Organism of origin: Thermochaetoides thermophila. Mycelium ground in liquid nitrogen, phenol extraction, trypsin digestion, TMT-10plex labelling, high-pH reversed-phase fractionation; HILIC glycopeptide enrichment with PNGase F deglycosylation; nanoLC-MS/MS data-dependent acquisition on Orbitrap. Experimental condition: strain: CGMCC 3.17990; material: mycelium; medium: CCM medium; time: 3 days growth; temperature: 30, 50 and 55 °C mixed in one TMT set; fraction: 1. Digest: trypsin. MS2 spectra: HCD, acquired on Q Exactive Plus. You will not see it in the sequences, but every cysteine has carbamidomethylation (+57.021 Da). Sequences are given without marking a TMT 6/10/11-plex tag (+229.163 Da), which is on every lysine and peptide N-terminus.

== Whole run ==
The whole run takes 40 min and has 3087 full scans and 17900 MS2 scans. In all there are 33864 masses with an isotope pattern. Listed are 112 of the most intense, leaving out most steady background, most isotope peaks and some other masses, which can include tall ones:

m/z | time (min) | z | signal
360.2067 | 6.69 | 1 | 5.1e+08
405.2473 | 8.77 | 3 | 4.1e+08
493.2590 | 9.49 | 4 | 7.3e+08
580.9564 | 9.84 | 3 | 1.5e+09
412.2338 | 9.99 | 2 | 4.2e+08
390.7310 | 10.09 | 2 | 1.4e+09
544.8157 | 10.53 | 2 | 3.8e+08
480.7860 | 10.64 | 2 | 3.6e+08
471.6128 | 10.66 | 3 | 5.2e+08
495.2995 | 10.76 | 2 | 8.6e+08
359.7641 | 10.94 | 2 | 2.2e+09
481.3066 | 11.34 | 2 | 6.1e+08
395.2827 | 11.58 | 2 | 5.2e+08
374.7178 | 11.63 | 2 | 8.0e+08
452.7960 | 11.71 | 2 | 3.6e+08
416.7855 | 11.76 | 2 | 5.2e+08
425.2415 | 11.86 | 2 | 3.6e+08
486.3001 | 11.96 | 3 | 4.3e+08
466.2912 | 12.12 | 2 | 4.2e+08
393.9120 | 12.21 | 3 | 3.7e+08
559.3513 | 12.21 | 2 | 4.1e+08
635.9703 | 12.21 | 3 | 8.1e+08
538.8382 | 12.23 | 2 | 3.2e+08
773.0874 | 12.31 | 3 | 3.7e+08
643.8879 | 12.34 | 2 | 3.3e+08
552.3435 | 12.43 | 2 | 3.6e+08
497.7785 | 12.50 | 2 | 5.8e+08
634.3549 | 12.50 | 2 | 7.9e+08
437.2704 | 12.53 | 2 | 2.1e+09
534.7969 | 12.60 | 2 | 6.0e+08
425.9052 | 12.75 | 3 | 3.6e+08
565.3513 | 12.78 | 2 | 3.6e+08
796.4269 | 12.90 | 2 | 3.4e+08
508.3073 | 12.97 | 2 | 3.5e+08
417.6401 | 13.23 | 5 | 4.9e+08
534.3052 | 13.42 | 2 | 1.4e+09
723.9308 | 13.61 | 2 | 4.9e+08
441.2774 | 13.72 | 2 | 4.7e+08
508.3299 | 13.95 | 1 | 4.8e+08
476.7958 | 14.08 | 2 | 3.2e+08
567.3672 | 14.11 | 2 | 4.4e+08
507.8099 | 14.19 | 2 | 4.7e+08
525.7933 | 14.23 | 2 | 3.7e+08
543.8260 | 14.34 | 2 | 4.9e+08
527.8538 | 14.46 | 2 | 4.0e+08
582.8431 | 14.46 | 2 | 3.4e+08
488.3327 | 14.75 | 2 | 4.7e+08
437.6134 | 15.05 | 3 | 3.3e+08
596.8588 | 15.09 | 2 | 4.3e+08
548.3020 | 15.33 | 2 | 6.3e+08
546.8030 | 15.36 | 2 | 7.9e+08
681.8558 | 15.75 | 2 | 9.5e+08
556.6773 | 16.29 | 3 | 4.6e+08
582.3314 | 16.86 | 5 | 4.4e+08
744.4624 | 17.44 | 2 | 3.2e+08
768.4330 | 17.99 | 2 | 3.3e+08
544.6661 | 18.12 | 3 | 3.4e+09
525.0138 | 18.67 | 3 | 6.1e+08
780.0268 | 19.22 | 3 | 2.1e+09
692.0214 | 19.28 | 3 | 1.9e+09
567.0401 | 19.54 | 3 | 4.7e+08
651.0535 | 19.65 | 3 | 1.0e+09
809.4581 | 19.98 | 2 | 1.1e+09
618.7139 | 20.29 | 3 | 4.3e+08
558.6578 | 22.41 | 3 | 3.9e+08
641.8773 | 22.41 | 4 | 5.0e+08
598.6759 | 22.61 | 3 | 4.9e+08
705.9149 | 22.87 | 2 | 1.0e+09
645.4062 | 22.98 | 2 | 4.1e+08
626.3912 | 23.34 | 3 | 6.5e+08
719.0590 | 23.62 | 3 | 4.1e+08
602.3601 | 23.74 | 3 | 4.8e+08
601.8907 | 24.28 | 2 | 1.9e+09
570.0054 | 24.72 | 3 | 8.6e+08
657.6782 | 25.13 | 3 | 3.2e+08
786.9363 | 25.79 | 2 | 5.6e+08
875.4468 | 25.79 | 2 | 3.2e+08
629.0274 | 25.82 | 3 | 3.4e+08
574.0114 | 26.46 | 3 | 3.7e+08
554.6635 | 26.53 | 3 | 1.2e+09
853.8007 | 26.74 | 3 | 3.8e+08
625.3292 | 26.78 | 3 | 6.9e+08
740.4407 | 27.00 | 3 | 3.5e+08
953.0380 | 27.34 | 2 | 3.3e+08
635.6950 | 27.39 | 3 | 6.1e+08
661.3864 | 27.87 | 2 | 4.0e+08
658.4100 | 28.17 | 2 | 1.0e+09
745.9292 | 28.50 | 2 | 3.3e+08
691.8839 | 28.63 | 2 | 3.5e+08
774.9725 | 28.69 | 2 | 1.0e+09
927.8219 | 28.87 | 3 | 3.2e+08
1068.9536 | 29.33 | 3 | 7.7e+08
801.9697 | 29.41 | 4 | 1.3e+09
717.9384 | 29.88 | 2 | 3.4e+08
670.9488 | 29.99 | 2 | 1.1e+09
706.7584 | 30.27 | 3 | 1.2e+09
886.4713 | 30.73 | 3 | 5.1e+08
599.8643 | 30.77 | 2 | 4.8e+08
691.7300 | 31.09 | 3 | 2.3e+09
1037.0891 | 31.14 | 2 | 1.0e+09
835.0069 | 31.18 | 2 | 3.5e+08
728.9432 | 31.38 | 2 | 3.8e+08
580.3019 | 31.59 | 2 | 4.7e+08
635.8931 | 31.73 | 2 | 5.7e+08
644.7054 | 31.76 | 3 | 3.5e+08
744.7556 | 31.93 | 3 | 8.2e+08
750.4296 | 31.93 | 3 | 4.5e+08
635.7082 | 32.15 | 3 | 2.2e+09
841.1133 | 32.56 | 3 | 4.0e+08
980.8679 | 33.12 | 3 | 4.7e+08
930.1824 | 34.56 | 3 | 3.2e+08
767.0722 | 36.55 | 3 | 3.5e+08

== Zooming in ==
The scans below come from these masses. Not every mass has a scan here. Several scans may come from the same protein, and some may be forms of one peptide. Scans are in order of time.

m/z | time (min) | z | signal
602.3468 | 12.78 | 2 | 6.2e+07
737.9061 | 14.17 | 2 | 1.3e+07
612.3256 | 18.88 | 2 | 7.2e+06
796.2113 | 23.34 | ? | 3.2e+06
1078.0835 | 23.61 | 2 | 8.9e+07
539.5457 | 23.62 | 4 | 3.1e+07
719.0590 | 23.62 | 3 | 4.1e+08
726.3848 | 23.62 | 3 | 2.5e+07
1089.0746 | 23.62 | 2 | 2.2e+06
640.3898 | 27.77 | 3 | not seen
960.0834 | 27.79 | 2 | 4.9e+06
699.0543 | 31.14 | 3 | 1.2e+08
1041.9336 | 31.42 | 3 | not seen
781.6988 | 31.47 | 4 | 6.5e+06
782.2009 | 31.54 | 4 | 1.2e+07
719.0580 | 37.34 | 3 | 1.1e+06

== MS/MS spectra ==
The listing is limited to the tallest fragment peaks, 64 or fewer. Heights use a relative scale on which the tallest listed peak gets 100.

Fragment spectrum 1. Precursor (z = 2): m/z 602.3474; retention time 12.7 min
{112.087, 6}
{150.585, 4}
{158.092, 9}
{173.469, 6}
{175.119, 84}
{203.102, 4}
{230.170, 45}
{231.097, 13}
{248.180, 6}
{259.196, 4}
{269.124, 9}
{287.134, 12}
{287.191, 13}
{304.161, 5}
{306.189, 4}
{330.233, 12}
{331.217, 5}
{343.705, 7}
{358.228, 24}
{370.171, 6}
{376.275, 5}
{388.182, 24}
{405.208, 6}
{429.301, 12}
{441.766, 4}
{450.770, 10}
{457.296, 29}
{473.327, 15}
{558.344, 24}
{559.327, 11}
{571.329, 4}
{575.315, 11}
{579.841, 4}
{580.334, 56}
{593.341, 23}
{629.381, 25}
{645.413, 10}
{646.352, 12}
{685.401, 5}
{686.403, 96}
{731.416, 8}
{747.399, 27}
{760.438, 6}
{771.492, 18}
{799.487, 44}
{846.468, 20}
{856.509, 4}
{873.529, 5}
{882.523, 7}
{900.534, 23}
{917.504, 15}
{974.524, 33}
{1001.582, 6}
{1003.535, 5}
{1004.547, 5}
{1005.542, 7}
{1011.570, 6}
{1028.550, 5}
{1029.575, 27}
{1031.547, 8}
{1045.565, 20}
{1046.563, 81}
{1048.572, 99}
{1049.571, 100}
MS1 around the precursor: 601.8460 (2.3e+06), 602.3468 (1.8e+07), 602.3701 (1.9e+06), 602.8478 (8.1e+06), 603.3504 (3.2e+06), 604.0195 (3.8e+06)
Peptide: GAVTAGITER
ID confidence: 99%
Peak annotations: 112.087 (Imm-R-NH3) | 158.092 (y1-NH3) | 175.119 (y1) | 203.102 (TE-CO internal) | 230.170 (whole tag) | 231.097 (TE internal) | 259.196 (a1) | 287.134 (y2-NH3) | 287.191 (b1) | 304.161 (y2) | 330.233 (a2) | 358.228 (b2) | 388.182 (y3-NH3) | 405.208 (y3) | 429.301 (a3) | 457.296 (b3) | 558.344 (b4) | 575.315 (y5) | 593.341 (p-H2O^2) | 629.381 (b5) | 646.352 (y6) | 686.403 (b6) | 747.399 (y7) | 771.492 (a7) | 799.487 (b7) | 846.468 (y8) | 882.523 (b8-H2O) | 900.534 (b8) | 917.504 (y9) | 1001.582 (a9) | 1011.570 (b9-H2O) | 1029.575 (b9)

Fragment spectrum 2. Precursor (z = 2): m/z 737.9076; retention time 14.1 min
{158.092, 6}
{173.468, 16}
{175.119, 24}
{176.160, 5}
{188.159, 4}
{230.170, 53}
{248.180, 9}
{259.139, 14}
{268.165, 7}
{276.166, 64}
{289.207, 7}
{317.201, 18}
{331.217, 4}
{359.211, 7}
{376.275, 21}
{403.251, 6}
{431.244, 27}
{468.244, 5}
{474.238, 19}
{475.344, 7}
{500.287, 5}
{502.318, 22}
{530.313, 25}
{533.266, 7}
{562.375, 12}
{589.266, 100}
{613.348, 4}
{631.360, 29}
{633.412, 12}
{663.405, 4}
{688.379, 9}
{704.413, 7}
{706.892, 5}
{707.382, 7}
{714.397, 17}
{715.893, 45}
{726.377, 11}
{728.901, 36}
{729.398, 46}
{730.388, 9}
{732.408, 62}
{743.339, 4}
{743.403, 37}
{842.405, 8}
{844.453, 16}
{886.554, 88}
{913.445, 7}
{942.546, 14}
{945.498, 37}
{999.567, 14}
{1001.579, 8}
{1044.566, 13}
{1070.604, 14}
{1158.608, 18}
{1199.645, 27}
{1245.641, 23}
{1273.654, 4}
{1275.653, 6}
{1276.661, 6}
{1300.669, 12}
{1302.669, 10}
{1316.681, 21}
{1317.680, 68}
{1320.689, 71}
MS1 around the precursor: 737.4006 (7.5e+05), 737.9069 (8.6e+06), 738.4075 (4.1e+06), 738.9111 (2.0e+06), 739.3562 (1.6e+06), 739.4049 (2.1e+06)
Peptide: SNVTTPLGAETR
ID confidence: 99%
Peak annotations: 158.092 (y1-NH3) | 175.119 (y1) | 230.170 (whole tag) | 259.139 (y2-NH3) | 268.165 (PLG internal) | 276.166 (y2) | 289.207 (a1) | 317.201 (b1) | 403.251 (a2) | 431.244 (b2) | 468.244 (PLGAE internal) | 502.318 (a3) | 530.313 (b3) | 533.266 (y5) | 613.348 (b4-H2O) | 631.360 (b4) | 704.413 (a5) | 714.397 (b5-H2O) | 726.377 (y7-NH3) | 728.901 (p-H2O^2) | 729.398 (p-NH3^2) | 732.408 (b5) | 743.403 (y7) | 844.453 (y8) | 942.546 (b7) | 945.498 (y9) | 999.567 (b8) | 1044.566 (y10) | 1070.604 (b9) | 1158.608 (y11) | 1199.645 (b10)

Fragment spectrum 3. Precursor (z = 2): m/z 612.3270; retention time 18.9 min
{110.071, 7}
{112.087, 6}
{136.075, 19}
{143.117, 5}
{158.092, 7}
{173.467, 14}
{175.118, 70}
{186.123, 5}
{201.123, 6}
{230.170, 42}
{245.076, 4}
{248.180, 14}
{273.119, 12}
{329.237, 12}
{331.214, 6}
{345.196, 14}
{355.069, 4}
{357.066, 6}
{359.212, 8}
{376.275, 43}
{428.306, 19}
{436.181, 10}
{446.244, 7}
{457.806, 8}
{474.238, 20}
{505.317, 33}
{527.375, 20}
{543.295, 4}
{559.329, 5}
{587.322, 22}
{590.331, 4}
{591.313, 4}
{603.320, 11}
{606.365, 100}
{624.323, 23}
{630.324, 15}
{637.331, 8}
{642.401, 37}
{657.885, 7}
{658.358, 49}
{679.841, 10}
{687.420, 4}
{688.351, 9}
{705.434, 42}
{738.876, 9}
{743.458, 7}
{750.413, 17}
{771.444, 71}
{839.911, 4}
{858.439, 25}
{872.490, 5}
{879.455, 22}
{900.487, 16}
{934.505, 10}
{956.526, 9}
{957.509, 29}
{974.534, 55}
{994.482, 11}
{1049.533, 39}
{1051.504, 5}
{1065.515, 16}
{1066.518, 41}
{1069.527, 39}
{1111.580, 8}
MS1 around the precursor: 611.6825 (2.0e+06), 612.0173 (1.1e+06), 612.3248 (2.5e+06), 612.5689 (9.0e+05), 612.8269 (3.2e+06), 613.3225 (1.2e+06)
Peptide: DEIALYDR
ID confidence: 99%
Peak annotations: 112.087 (Imm-R-NH3) | 136.075 (Imm-Y) | 158.092 (y1-NH3) | 175.118 (y1) | 230.170 (whole tag) | 273.119 (y2-NH3) | 345.196 (b1) | 436.181 (y3-NH3) | 446.244 (a2) | 474.238 (b2) | 559.329 (a3) | 587.322 (b3) | 603.320 (p-H2O^2) | 637.331 (y5) | 658.358 (b4) | 750.413 (y6) | 771.444 (b5) | 879.455 (y7) | 934.505 (b6) | 1049.533 (b7)

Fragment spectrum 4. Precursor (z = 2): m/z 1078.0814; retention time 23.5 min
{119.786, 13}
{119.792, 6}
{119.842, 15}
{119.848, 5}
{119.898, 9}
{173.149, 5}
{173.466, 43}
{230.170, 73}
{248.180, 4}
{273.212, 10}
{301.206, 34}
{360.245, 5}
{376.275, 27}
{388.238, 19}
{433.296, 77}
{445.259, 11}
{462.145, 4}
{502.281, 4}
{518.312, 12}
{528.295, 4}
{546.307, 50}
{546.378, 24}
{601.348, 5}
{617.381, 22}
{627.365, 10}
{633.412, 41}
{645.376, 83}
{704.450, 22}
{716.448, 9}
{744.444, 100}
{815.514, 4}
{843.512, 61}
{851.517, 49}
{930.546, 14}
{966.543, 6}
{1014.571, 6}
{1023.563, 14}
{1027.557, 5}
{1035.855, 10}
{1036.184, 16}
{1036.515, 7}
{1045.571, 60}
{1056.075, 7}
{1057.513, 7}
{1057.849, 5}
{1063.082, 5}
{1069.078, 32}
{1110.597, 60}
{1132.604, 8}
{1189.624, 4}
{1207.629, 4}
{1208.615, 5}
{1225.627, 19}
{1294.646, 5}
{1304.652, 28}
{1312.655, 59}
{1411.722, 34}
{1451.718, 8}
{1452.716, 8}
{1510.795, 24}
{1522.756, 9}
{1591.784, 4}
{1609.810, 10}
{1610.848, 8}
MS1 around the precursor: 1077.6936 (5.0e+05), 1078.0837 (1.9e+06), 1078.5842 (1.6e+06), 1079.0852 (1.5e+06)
Peptide: ASGTVVVSDSGDFASIGK
ID confidence: 99%
Peak annotations: 230.170 (whole tag) | 273.212 (a1) | 301.206 (b1) | 360.245 (a2) | 376.275 (y1) | 388.238 (b2) | 433.296 (y2) | 445.259 (b3) | 518.312 (a4) | 528.295 (b4-H2O) | 546.307 (b4) | 546.378 (y3) | 617.381 (a5) | 627.365 (b5-H2O) | 633.412 (y4) | 645.376 (b5) | 704.450 (y5) | 716.448 (a6) | 744.444 (b6) | 815.514 (a7) | 843.512 (b7) | 851.517 (y6) | 930.546 (b8) | 966.543 (y7) | 1023.563 (y8) | 1027.557 (b9-H2O) | 1045.571 (b9) | 1069.078 (p-H2O^2) | 1110.597 (y9) | 1132.604 (b10) | 1189.624 (b11) | 1225.627 (y10) | 1294.646 (y11-H2O) | 1304.652 (b12) | 1312.655 (y11) | 1411.722 (y12) | 1451.718 (b13) | 1452.716 (b13+i) | 1510.795 (y13) | 1522.756 (b14) | 1591.784 (b15-H2O)

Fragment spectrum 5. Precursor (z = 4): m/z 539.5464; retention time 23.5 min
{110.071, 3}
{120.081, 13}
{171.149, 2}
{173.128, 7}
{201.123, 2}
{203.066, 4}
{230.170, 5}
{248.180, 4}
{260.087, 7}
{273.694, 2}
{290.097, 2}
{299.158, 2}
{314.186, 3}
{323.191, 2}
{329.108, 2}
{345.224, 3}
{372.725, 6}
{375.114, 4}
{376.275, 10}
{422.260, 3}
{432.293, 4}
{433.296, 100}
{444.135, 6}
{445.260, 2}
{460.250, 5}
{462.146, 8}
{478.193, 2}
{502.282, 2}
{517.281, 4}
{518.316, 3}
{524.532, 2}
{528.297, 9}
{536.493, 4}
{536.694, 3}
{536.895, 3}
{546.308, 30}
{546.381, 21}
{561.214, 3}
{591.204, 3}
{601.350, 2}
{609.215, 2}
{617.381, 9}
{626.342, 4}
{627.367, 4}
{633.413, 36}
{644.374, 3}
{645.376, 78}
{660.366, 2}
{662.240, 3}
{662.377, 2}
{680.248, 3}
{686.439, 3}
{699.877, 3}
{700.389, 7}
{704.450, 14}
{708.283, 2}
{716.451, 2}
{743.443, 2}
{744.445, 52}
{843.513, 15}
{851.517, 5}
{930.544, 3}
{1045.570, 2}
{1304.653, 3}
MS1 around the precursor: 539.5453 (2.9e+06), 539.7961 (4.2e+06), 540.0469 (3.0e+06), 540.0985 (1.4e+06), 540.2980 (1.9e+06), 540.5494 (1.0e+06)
Same neutral mass as scan 4, in a different charge state and at about the same time. Shared peaks include that scan's b9, b12, y1, y2, y3, y4, y5 and y6.
Peptide: ASGTVVVSDSGDFASIGK
ID confidence: 99%
Peak annotations: 120.081 (Imm-F) | 173.128 (TV-CO internal) | 201.123 (TV internal) | 203.066 (SD internal) | 230.170 (whole tag) | 260.087 (DSG internal) | 273.694 (y3^2) | 290.097 (SDS internal) | 375.114 (DSGD internal) | 376.275 (y1) | 433.296 (y2) | 445.260 (b3) | 518.316 (a4) | 528.297 (b4-H2O) | 546.308 (b4) | 546.381 (y3) | 617.381 (a5) | 627.367 (b5-H2O) | 633.413 (y4) | 645.376 (b5) | 686.439 (y5-H2O) | 704.450 (y5) | 716.451 (a6) | 744.445 (b6) | 843.513 (b7) | 851.517 (y6) | 930.544 (b8) | 1045.570 (b9) | 1304.653 (b12)

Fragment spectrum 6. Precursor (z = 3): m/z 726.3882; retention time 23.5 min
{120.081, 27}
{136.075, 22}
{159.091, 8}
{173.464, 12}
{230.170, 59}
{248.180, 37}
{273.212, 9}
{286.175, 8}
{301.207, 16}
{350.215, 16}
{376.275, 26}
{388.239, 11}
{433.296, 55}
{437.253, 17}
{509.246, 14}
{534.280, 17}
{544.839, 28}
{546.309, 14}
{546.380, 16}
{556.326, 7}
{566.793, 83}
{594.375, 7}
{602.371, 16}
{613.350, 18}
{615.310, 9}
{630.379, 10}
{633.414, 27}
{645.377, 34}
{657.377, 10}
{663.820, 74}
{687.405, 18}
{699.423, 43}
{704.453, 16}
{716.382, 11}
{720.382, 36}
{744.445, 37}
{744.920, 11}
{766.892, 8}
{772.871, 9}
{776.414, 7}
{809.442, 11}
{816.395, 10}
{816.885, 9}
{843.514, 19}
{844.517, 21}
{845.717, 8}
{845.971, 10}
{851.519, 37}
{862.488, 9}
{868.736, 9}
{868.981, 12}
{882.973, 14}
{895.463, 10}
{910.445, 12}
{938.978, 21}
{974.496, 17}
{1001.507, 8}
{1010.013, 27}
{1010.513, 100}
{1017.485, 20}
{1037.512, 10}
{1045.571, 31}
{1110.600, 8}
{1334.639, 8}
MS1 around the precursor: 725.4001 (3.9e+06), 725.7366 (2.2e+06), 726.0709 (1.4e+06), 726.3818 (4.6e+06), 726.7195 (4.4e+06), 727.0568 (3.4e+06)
Against scan 5, this peptide measures about 21.99 Da heavier. The peaks in common include scan 5's b7, b9, y1, y2, y3, y4, y5 and y6.
Peptide: ASGTVVVSDSGDFASIGK with a sodium ion in place of a proton (+21.982 Da) (unlocalised)
ID confidence: 90%
Peak annotations: 120.081 (Imm-F) | 230.170 (whole tag) | 273.212 (a1) | 286.175 (VVS internal) | 301.207 (b1) | 376.275 (y1) | 388.239 (b2) | 433.296 (y2) | 546.309 (b4) | 546.380 (y3) | 566.793 (y9^2) | 633.414 (y4) | 645.377 (b5) | 704.453 (y5) | 720.382 (p-H2O^3) | 744.445 (b6) | 766.892 (y13^2) | 843.514 (b7) | 851.519 (y6) | 895.463 (y16^2) | 938.978 (y17^2) | 1045.571 (b9) | 1334.639 (y11)

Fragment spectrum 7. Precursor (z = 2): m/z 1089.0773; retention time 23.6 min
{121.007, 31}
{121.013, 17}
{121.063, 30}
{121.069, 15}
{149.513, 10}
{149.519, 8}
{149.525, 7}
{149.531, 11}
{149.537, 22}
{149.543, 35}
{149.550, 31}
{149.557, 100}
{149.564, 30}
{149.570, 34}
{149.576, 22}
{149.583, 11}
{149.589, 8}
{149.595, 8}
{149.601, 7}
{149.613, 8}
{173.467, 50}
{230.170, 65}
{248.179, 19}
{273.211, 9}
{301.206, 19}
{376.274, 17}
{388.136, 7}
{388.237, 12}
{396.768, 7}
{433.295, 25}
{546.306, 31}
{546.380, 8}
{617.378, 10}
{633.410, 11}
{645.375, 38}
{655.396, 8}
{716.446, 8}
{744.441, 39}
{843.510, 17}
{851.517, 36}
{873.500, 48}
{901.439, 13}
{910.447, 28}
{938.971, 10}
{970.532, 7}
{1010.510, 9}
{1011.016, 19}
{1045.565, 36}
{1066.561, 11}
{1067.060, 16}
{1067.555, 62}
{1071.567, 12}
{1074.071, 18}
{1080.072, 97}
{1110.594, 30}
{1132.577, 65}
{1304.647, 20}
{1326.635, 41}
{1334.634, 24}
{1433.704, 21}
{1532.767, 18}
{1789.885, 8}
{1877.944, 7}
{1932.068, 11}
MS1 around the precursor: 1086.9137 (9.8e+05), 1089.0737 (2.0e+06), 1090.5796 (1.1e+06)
The same neutral mass as scan 6, at another charge and at about the same time. Recurring here: scan 6's b9, y1, y2, y3, y4, y6, y11 and y17^2.
Peptide: ASGTVVVSDSGDFASIGK, carrying a sodium ion in place of a proton (+21.982 Da) at an undetermined site
ID confidence: 90%
Peak annotations: 230.170 (whole tag) | 273.211 (a1) | 301.206 (b1) | 376.274 (y1) | 388.237 (b2) | 433.295 (y2) | 546.306 (b4) | 546.380 (y3) | 617.378 (a5) | 633.410 (y4) | 645.375 (b5) | 716.446 (a6) | 744.441 (b6) | 843.510 (b7) | 851.517 (y6) | 938.971 (y17^2) | 1045.565 (b9) | 1080.072 (p-H2O^2) | 1132.577 (y9) | 1326.635 (b12) | 1334.634 (y11) | 1433.704 (y12) | 1532.767 (y13)

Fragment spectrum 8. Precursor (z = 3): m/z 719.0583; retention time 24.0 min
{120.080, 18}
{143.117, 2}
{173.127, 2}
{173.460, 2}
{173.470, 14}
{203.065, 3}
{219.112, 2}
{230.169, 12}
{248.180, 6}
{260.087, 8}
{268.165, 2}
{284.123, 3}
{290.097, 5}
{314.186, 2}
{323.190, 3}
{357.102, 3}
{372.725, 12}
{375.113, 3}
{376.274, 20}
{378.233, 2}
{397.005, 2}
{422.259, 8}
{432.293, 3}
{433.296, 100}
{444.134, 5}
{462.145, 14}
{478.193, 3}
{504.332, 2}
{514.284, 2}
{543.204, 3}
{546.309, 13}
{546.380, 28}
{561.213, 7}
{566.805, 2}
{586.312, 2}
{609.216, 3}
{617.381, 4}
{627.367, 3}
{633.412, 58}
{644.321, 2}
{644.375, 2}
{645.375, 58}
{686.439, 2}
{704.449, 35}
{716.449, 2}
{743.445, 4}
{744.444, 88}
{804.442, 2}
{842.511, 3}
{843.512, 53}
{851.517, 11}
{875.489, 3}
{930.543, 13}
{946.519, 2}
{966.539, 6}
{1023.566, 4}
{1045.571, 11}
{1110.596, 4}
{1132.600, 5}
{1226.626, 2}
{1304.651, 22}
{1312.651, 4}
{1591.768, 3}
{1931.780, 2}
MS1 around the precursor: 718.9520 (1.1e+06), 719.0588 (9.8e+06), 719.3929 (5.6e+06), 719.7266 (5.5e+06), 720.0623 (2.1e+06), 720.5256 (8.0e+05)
Same neutral mass as scan 5, at another charge and at about the same time. Shared peaks include scan 5's b9, b12, y1, y2, y3, y4, y5 and y6.
Peptide: ASGTVVVSDSGDFASIGK
ID confidence: 99%
Peak annotations: 120.080 (Imm-F) | 203.065 (SD internal) | 219.112 (FA internal) | 230.169 (whole tag) | 260.087 (DSG internal) | 290.097 (SDS internal) | 375.113 (DSGD internal) | 376.274 (y1) | 433.296 (y2) | 546.309 (b4) | 546.380 (y3) | 617.381 (a5) | 627.367 (b5-H2O) | 633.412 (y4) | 645.375 (b5) | 686.439 (y5-H2O) | 704.449 (y5) | 716.449 (a6) | 744.444 (b6) | 843.512 (b7) | 851.517 (y6) | 930.543 (b8) | 966.539 (y7) | 1023.566 (y8) | 1045.571 (b9) | 1110.596 (y9) | 1132.600 (b10) | 1304.651 (b12) | 1312.651 (y11) | 1591.768 (b15-H2O)

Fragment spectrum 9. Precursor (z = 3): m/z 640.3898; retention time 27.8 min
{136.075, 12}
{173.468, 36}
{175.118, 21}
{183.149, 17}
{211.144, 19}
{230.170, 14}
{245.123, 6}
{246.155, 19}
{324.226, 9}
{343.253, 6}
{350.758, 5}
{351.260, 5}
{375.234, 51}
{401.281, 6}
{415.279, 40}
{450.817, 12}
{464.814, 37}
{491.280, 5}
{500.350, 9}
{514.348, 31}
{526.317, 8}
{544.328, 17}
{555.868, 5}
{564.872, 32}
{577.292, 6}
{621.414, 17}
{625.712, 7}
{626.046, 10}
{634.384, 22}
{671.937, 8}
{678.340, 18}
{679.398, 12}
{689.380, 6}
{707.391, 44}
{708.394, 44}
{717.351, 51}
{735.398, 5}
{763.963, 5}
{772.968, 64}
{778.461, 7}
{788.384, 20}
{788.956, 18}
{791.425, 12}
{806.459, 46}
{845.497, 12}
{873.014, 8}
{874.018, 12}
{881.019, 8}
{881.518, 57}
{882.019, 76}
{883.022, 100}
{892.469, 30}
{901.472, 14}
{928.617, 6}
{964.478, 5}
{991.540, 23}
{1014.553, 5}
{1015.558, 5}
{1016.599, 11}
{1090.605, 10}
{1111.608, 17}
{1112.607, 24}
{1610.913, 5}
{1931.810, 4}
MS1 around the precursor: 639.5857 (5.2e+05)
Peptide: IKEVVTLTSDLSR
ID confidence: 99%
Peak annotations: 175.118 (y1) | 230.170 (whole tag) | 245.123 (y2-NH3) | 343.253 (b1) | 350.758 (b2^2) | 375.234 (y3) | 415.279 (b3^2) | 464.814 (b4^2) | 514.348 (b5^2) | 555.868 (b6-H2O^2) | 564.872 (b6^2) | 577.292 (y5) | 621.414 (b7^2) | 634.384 (p-H2O^3) | 671.937 (b8^2) | 678.340 (y6) | 763.963 (b10-H2O^2) | 772.968 (b10^2) | 788.956 (y12^2) | 791.425 (y7) | 892.469 (y8) | 928.617 (b4) | 991.540 (y9) | 1090.605 (y10)
Likely co-fragmented peptide: GGLSYVPLIAPATSDAR, 3+, precursor 639.69. Ions: 246.155 (y2) | 544.328 (b4) | 707.391 (b5) | 717.351 (y7) | 788.384 (y8) | 806.459 (b6) | 901.472 (y9) | 1014.553 (y10) | 1016.599 (b8) | 1111.608 (y11)

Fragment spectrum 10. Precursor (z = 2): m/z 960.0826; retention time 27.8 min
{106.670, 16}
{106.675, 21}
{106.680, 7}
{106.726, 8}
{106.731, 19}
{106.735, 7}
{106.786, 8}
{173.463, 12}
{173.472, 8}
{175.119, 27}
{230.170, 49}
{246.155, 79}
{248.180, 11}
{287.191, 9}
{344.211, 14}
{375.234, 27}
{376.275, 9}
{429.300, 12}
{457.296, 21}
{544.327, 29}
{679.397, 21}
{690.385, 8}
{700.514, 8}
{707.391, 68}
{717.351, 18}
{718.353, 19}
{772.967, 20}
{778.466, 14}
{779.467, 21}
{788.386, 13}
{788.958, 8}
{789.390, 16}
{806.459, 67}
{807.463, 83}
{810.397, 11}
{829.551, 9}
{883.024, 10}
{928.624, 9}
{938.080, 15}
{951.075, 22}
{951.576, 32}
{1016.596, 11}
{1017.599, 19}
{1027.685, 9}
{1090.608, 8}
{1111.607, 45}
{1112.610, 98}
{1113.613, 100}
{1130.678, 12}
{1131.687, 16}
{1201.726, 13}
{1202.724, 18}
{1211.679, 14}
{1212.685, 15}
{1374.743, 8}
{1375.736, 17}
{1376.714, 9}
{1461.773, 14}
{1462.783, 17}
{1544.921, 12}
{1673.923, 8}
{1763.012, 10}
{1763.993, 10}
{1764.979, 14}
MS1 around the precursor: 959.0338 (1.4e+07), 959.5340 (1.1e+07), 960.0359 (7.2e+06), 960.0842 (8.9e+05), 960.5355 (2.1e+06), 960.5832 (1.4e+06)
Same neutral mass as scan 9, at another charge and at about the same time. Recurring here: scan 9's b4, b10^2, y1, y3, y10 and y12^2.
Peptide: IKEVVTLTSDLSR
ID confidence: 90%
Peak annotations: 175.119 (y1) | 230.170 (whole tag) | 375.234 (y3) | 700.514 (b2) | 772.967 (b10^2) | 788.958 (y12^2) | 829.551 (b3) | 928.624 (b4) | 951.075 (p-H2O^2) | 951.576 (p-NH3^2) | 1027.685 (b5) | 1090.608 (y10) | 1544.921 (b10)
Likely co-fragmented peptide: GGLSYVPLIAPATSDAR, 2+, precursor 959.03. Ions: 246.155 (y2) | 344.211 (b2) | 457.296 (b3) | 544.327 (b4) | 707.391 (b5) | 717.351 (y7) | 788.386 (y8) | 806.459 (b6) | 1016.596 (b8) | 1111.607 (y11)

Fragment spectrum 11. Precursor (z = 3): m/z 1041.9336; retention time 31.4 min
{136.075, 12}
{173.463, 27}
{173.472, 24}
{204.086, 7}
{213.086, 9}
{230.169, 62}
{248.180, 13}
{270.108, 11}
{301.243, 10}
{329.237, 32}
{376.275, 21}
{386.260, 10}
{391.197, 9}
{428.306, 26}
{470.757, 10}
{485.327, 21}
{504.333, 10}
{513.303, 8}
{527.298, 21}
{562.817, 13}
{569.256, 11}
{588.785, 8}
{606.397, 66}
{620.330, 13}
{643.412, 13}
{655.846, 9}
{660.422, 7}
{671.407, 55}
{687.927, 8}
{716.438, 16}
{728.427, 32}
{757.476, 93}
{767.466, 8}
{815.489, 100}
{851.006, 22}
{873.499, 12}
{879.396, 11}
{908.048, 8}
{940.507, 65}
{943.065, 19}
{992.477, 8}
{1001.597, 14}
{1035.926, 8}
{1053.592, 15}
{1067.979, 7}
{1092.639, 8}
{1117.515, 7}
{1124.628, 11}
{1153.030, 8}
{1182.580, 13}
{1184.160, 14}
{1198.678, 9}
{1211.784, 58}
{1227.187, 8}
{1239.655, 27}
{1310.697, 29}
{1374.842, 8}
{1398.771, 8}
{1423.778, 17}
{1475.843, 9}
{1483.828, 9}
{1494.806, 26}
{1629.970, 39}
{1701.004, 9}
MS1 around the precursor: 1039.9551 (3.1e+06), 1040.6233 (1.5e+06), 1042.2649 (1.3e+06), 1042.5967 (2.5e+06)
Peptide: VVGWGPDIADALAPTGYPKPGVQK
ID confidence: 99%
Peak annotations: 136.075 (Imm-Y) | 213.086 (PD internal) | 230.169 (whole tag) | 270.108 (GPD internal) | 301.243 (a1) | 329.237 (b1) | 376.275 (y1) | 428.306 (b2) | 485.327 (b3) | 504.333 (y2) | 606.397 (y7^2) | 643.412 (a4) | 660.422 (y4) | 671.407 (b4) | 687.927 (y8^2) | 716.438 (y9^2) | 728.427 (b5) | 757.476 (y5) | 815.489 (y11^2) | 851.006 (y12^2) | 873.499 (PTGYPK internal) | 940.507 (b7) | 943.065 (y14^2) | 1035.926 (p-H2O^3) | 1053.592 (b8) | 1092.639 (y17^2) | 1124.628 (b9) | 1184.160 (b19^2) | 1198.678 (y19^2) | 1211.784 (y7) | 1227.187 (y20^2) | 1239.655 (b10) | 1310.697 (b11) | 1374.842 (y8) | 1423.778 (b12) | 1494.806 (b13) | 1629.970 (y11) | 1701.004 (y12)

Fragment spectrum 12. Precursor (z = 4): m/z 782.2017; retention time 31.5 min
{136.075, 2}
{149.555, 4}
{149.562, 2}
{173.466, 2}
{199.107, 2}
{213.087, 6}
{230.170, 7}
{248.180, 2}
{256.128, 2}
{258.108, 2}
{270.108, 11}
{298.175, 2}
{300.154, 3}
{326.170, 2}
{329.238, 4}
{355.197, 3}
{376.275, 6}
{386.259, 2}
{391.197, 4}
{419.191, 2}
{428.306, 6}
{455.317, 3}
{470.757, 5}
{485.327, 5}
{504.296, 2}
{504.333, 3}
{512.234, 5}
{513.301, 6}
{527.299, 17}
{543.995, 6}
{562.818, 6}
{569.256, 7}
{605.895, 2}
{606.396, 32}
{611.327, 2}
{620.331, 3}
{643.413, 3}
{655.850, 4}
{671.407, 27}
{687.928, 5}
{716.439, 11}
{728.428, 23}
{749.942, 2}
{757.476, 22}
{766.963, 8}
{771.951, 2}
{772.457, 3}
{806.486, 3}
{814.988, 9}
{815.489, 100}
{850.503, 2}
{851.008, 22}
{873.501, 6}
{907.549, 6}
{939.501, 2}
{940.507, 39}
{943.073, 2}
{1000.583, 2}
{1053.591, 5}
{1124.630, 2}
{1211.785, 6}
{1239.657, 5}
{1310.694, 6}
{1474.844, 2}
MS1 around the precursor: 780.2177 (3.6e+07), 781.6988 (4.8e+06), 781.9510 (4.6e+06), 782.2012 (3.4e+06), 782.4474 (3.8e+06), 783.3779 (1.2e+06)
Peptide: VVGWGPDIADALAPTGYPKPGVQK picked at isotope +2
ID confidence: 99%
Peak annotations: 136.075 (Imm-Y) | 199.107 (PT internal) | 213.087 (PD internal) | 230.170 (whole tag) | 256.128 (PTG internal) | 258.108 (ADA internal) | 270.108 (GPD internal) | 300.154 (DIA internal) | 326.170 (PDI internal) | 329.238 (b1) | 376.275 (y1) | 419.191 (PTGY internal) | 428.306 (b2) | 455.317 (PK internal) | 485.327 (b3) | 504.333 (y2) | 512.234 (PDIAD internal) | 543.995 (y11^3) | 606.396 (y7^2) | 643.413 (a4) | 671.407 (b4) | 687.928 (y8^2) | 716.439 (y9^2) | 728.428 (b5) | 757.476 (y5) | 766.963 (y10^2) | 806.486 (y11-H2O^2) | 815.489 (y11^2) | 851.008 (y12^2) | 873.501 (PTGYPK internal) | 907.549 (y13^2) | 940.507 (b7) | 943.073 (y14^2) | 1000.583 (y15^2) | 1053.591 (b8) | 1124.630 (b9) | 1211.785 (y7) | 1239.657 (b10) | 1310.694 (b11)

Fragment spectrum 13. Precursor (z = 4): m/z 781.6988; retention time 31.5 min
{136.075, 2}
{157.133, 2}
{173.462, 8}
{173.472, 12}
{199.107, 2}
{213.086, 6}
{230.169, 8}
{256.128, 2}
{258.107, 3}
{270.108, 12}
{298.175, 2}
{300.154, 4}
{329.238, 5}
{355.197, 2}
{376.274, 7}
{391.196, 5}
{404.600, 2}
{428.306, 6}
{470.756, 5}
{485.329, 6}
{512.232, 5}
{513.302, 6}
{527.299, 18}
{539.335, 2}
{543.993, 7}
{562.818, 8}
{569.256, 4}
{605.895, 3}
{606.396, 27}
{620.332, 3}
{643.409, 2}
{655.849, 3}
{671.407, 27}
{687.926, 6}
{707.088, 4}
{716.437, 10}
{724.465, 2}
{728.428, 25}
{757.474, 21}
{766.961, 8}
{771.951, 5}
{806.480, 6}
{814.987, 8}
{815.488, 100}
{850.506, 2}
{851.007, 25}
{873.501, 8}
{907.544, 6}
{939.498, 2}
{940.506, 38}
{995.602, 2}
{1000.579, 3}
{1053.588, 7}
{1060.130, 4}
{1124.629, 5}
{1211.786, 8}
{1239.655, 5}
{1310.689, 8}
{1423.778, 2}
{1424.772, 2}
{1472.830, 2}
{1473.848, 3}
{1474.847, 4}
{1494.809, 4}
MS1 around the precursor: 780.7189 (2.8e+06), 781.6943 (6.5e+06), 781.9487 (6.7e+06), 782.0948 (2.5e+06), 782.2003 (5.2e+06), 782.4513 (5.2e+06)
Same neutral mass as scan 11, in a different charge state and at about the same time. Recurring here: scan 11's y1, y5, y7, y7^2, y8^2, y9^2, y11^2 and y12^2.
Peptide: VVGWGPDIADALAPTGYPKPGVQK
ID confidence: 99%
Peak annotations: 136.075 (Imm-Y) | 199.107 (PT internal) | 213.086 (PD internal) | 230.169 (whole tag) | 256.128 (PTG internal) | 258.107 (ADA internal) | 270.108 (GPD internal) | 300.154 (DIA internal) | 329.238 (b1) | 376.274 (y1) | 404.600 (y7^3) | 428.306 (b2) | 485.329 (b3) | 512.232 (PDIAD internal) | 543.993 (y11^3) | 606.396 (y7^2) | 643.409 (a4) | 671.407 (b4) | 687.926 (y8^2) | 716.437 (y9^2) | 728.428 (b5) | 757.474 (y5) | 766.961 (y10^2) | 806.480 (y11-H2O^2) | 815.488 (y11^2) | 851.007 (y12^2) | 873.501 (PTGYPK internal) | 907.544 (y13^2) | 940.506 (b7) | 1000.579 (y15^2) | 1053.588 (b8) | 1124.629 (b9) | 1211.786 (y7) | 1239.655 (b10) | 1310.689 (b11) | 1423.778 (b12) | 1424.772 (b12+i) | 1494.809 (b13)

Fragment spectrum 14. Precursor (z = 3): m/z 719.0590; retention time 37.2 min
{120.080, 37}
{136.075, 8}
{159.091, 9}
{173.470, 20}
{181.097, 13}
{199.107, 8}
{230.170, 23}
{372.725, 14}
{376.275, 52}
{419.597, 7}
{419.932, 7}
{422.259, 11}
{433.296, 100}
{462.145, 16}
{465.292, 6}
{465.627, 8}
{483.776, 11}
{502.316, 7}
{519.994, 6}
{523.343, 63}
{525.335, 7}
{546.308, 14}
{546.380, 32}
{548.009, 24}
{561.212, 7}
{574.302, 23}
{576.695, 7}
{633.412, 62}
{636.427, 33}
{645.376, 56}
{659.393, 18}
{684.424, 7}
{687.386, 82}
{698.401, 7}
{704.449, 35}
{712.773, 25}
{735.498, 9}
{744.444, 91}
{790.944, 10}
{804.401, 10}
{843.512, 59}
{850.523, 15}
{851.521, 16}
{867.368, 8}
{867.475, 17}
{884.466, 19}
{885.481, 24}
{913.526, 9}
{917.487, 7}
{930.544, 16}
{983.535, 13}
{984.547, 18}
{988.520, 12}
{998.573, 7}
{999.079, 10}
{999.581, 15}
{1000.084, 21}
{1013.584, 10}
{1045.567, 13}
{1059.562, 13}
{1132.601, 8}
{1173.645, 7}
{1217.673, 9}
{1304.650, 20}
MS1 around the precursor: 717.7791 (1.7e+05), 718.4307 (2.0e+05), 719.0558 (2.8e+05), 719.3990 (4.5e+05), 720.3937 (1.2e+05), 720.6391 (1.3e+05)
Same neutral mass as scan 5, at another charge, but 14 min later. Recurring here: scan 5's b9, b12, y1, y2, y3, y4, y5 and y6.
Peptide: ASGTVVVSDSGDFASIGK
ID confidence: 99%
Peak annotations: 120.080 (Imm-F) | 230.170 (whole tag) | 376.275 (y1) | 433.296 (y2) | 483.776 (y7^2) | 546.308 (b4) | 546.380 (y3) | 633.412 (y4) | 645.376 (b5) | 704.449 (y5) | 744.444 (b6) | 843.512 (b7) | 851.521 (y6) | 884.466 (y16^2) | 930.544 (b8) | 1045.567 (b9) | 1132.601 (b10) | 1304.650 (b12)

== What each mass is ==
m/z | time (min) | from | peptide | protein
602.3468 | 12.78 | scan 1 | GAVTAGITER | Uncharacterized protein (G0S1V7)
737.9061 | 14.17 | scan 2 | SNVTTPLGAETR | Ubiquitin-like 1-activating enzyme E1A (G0S685)
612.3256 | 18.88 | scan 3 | DEIALYDR | Ubiquitin-like 1-activating enzyme E1A (G0S685)
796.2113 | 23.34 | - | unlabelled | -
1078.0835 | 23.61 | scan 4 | ASGTVVVSDSGDFASIGK | Transaldolase (G0S1F6)
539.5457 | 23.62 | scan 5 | ASGTVVVSDSGDFASIGK | Transaldolase (G0S1F6)
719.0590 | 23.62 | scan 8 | ASGTVVVSDSGDFASIGK | Transaldolase (G0S1F6)
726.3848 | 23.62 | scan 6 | ASGTVVVSDSGDFASIGK with a sodium ion in place of a proton (+21.982 Da) (unlocalised) | Transaldolase (G0S1F6)
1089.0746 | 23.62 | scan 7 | ASGTVVVSDSGDFASIGK with a sodium ion in place of a proton (+21.982 Da) (unlocalised) | Transaldolase (G0S1F6)
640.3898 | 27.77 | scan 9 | IKEVVTLTSDLSR | Uncharacterized protein (G0S1V7)
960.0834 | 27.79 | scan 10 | IKEVVTLTSDLSR | Uncharacterized protein (G0S1V7)
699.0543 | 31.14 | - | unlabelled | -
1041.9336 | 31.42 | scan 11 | VVGWGPDIADALAPTGYPKPGVQK | Uncharacterized protein (G0S1V7)
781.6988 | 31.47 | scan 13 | VVGWGPDIADALAPTGYPKPGVQK | Uncharacterized protein (G0S1V7)
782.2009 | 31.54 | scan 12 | VVGWGPDIADALAPTGYPKPGVQK picked at isotope +2 | Uncharacterized protein (G0S1V7)
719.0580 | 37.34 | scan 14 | ASGTVVVSDSGDFASIGK | Transaldolase (G0S1F6)

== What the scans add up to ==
- Scans 1, 9, 10, 11, 12 and 13: 3 peptides of Uncharacterized protein (CTHT_0014990, G0S1V7, Chaetomium thermophilum). These scans cover residues 263-286, 604-613 and 709-721 of its 773 residues.
- Scans 2 and 3: 2 peptides of Ubiquitin-like 1-activating enzyme E1A (CTHT_0025850, G0S685, Chaetomium thermophilum). These scans cover residues 19-26 and 188-199 of its 385 residues.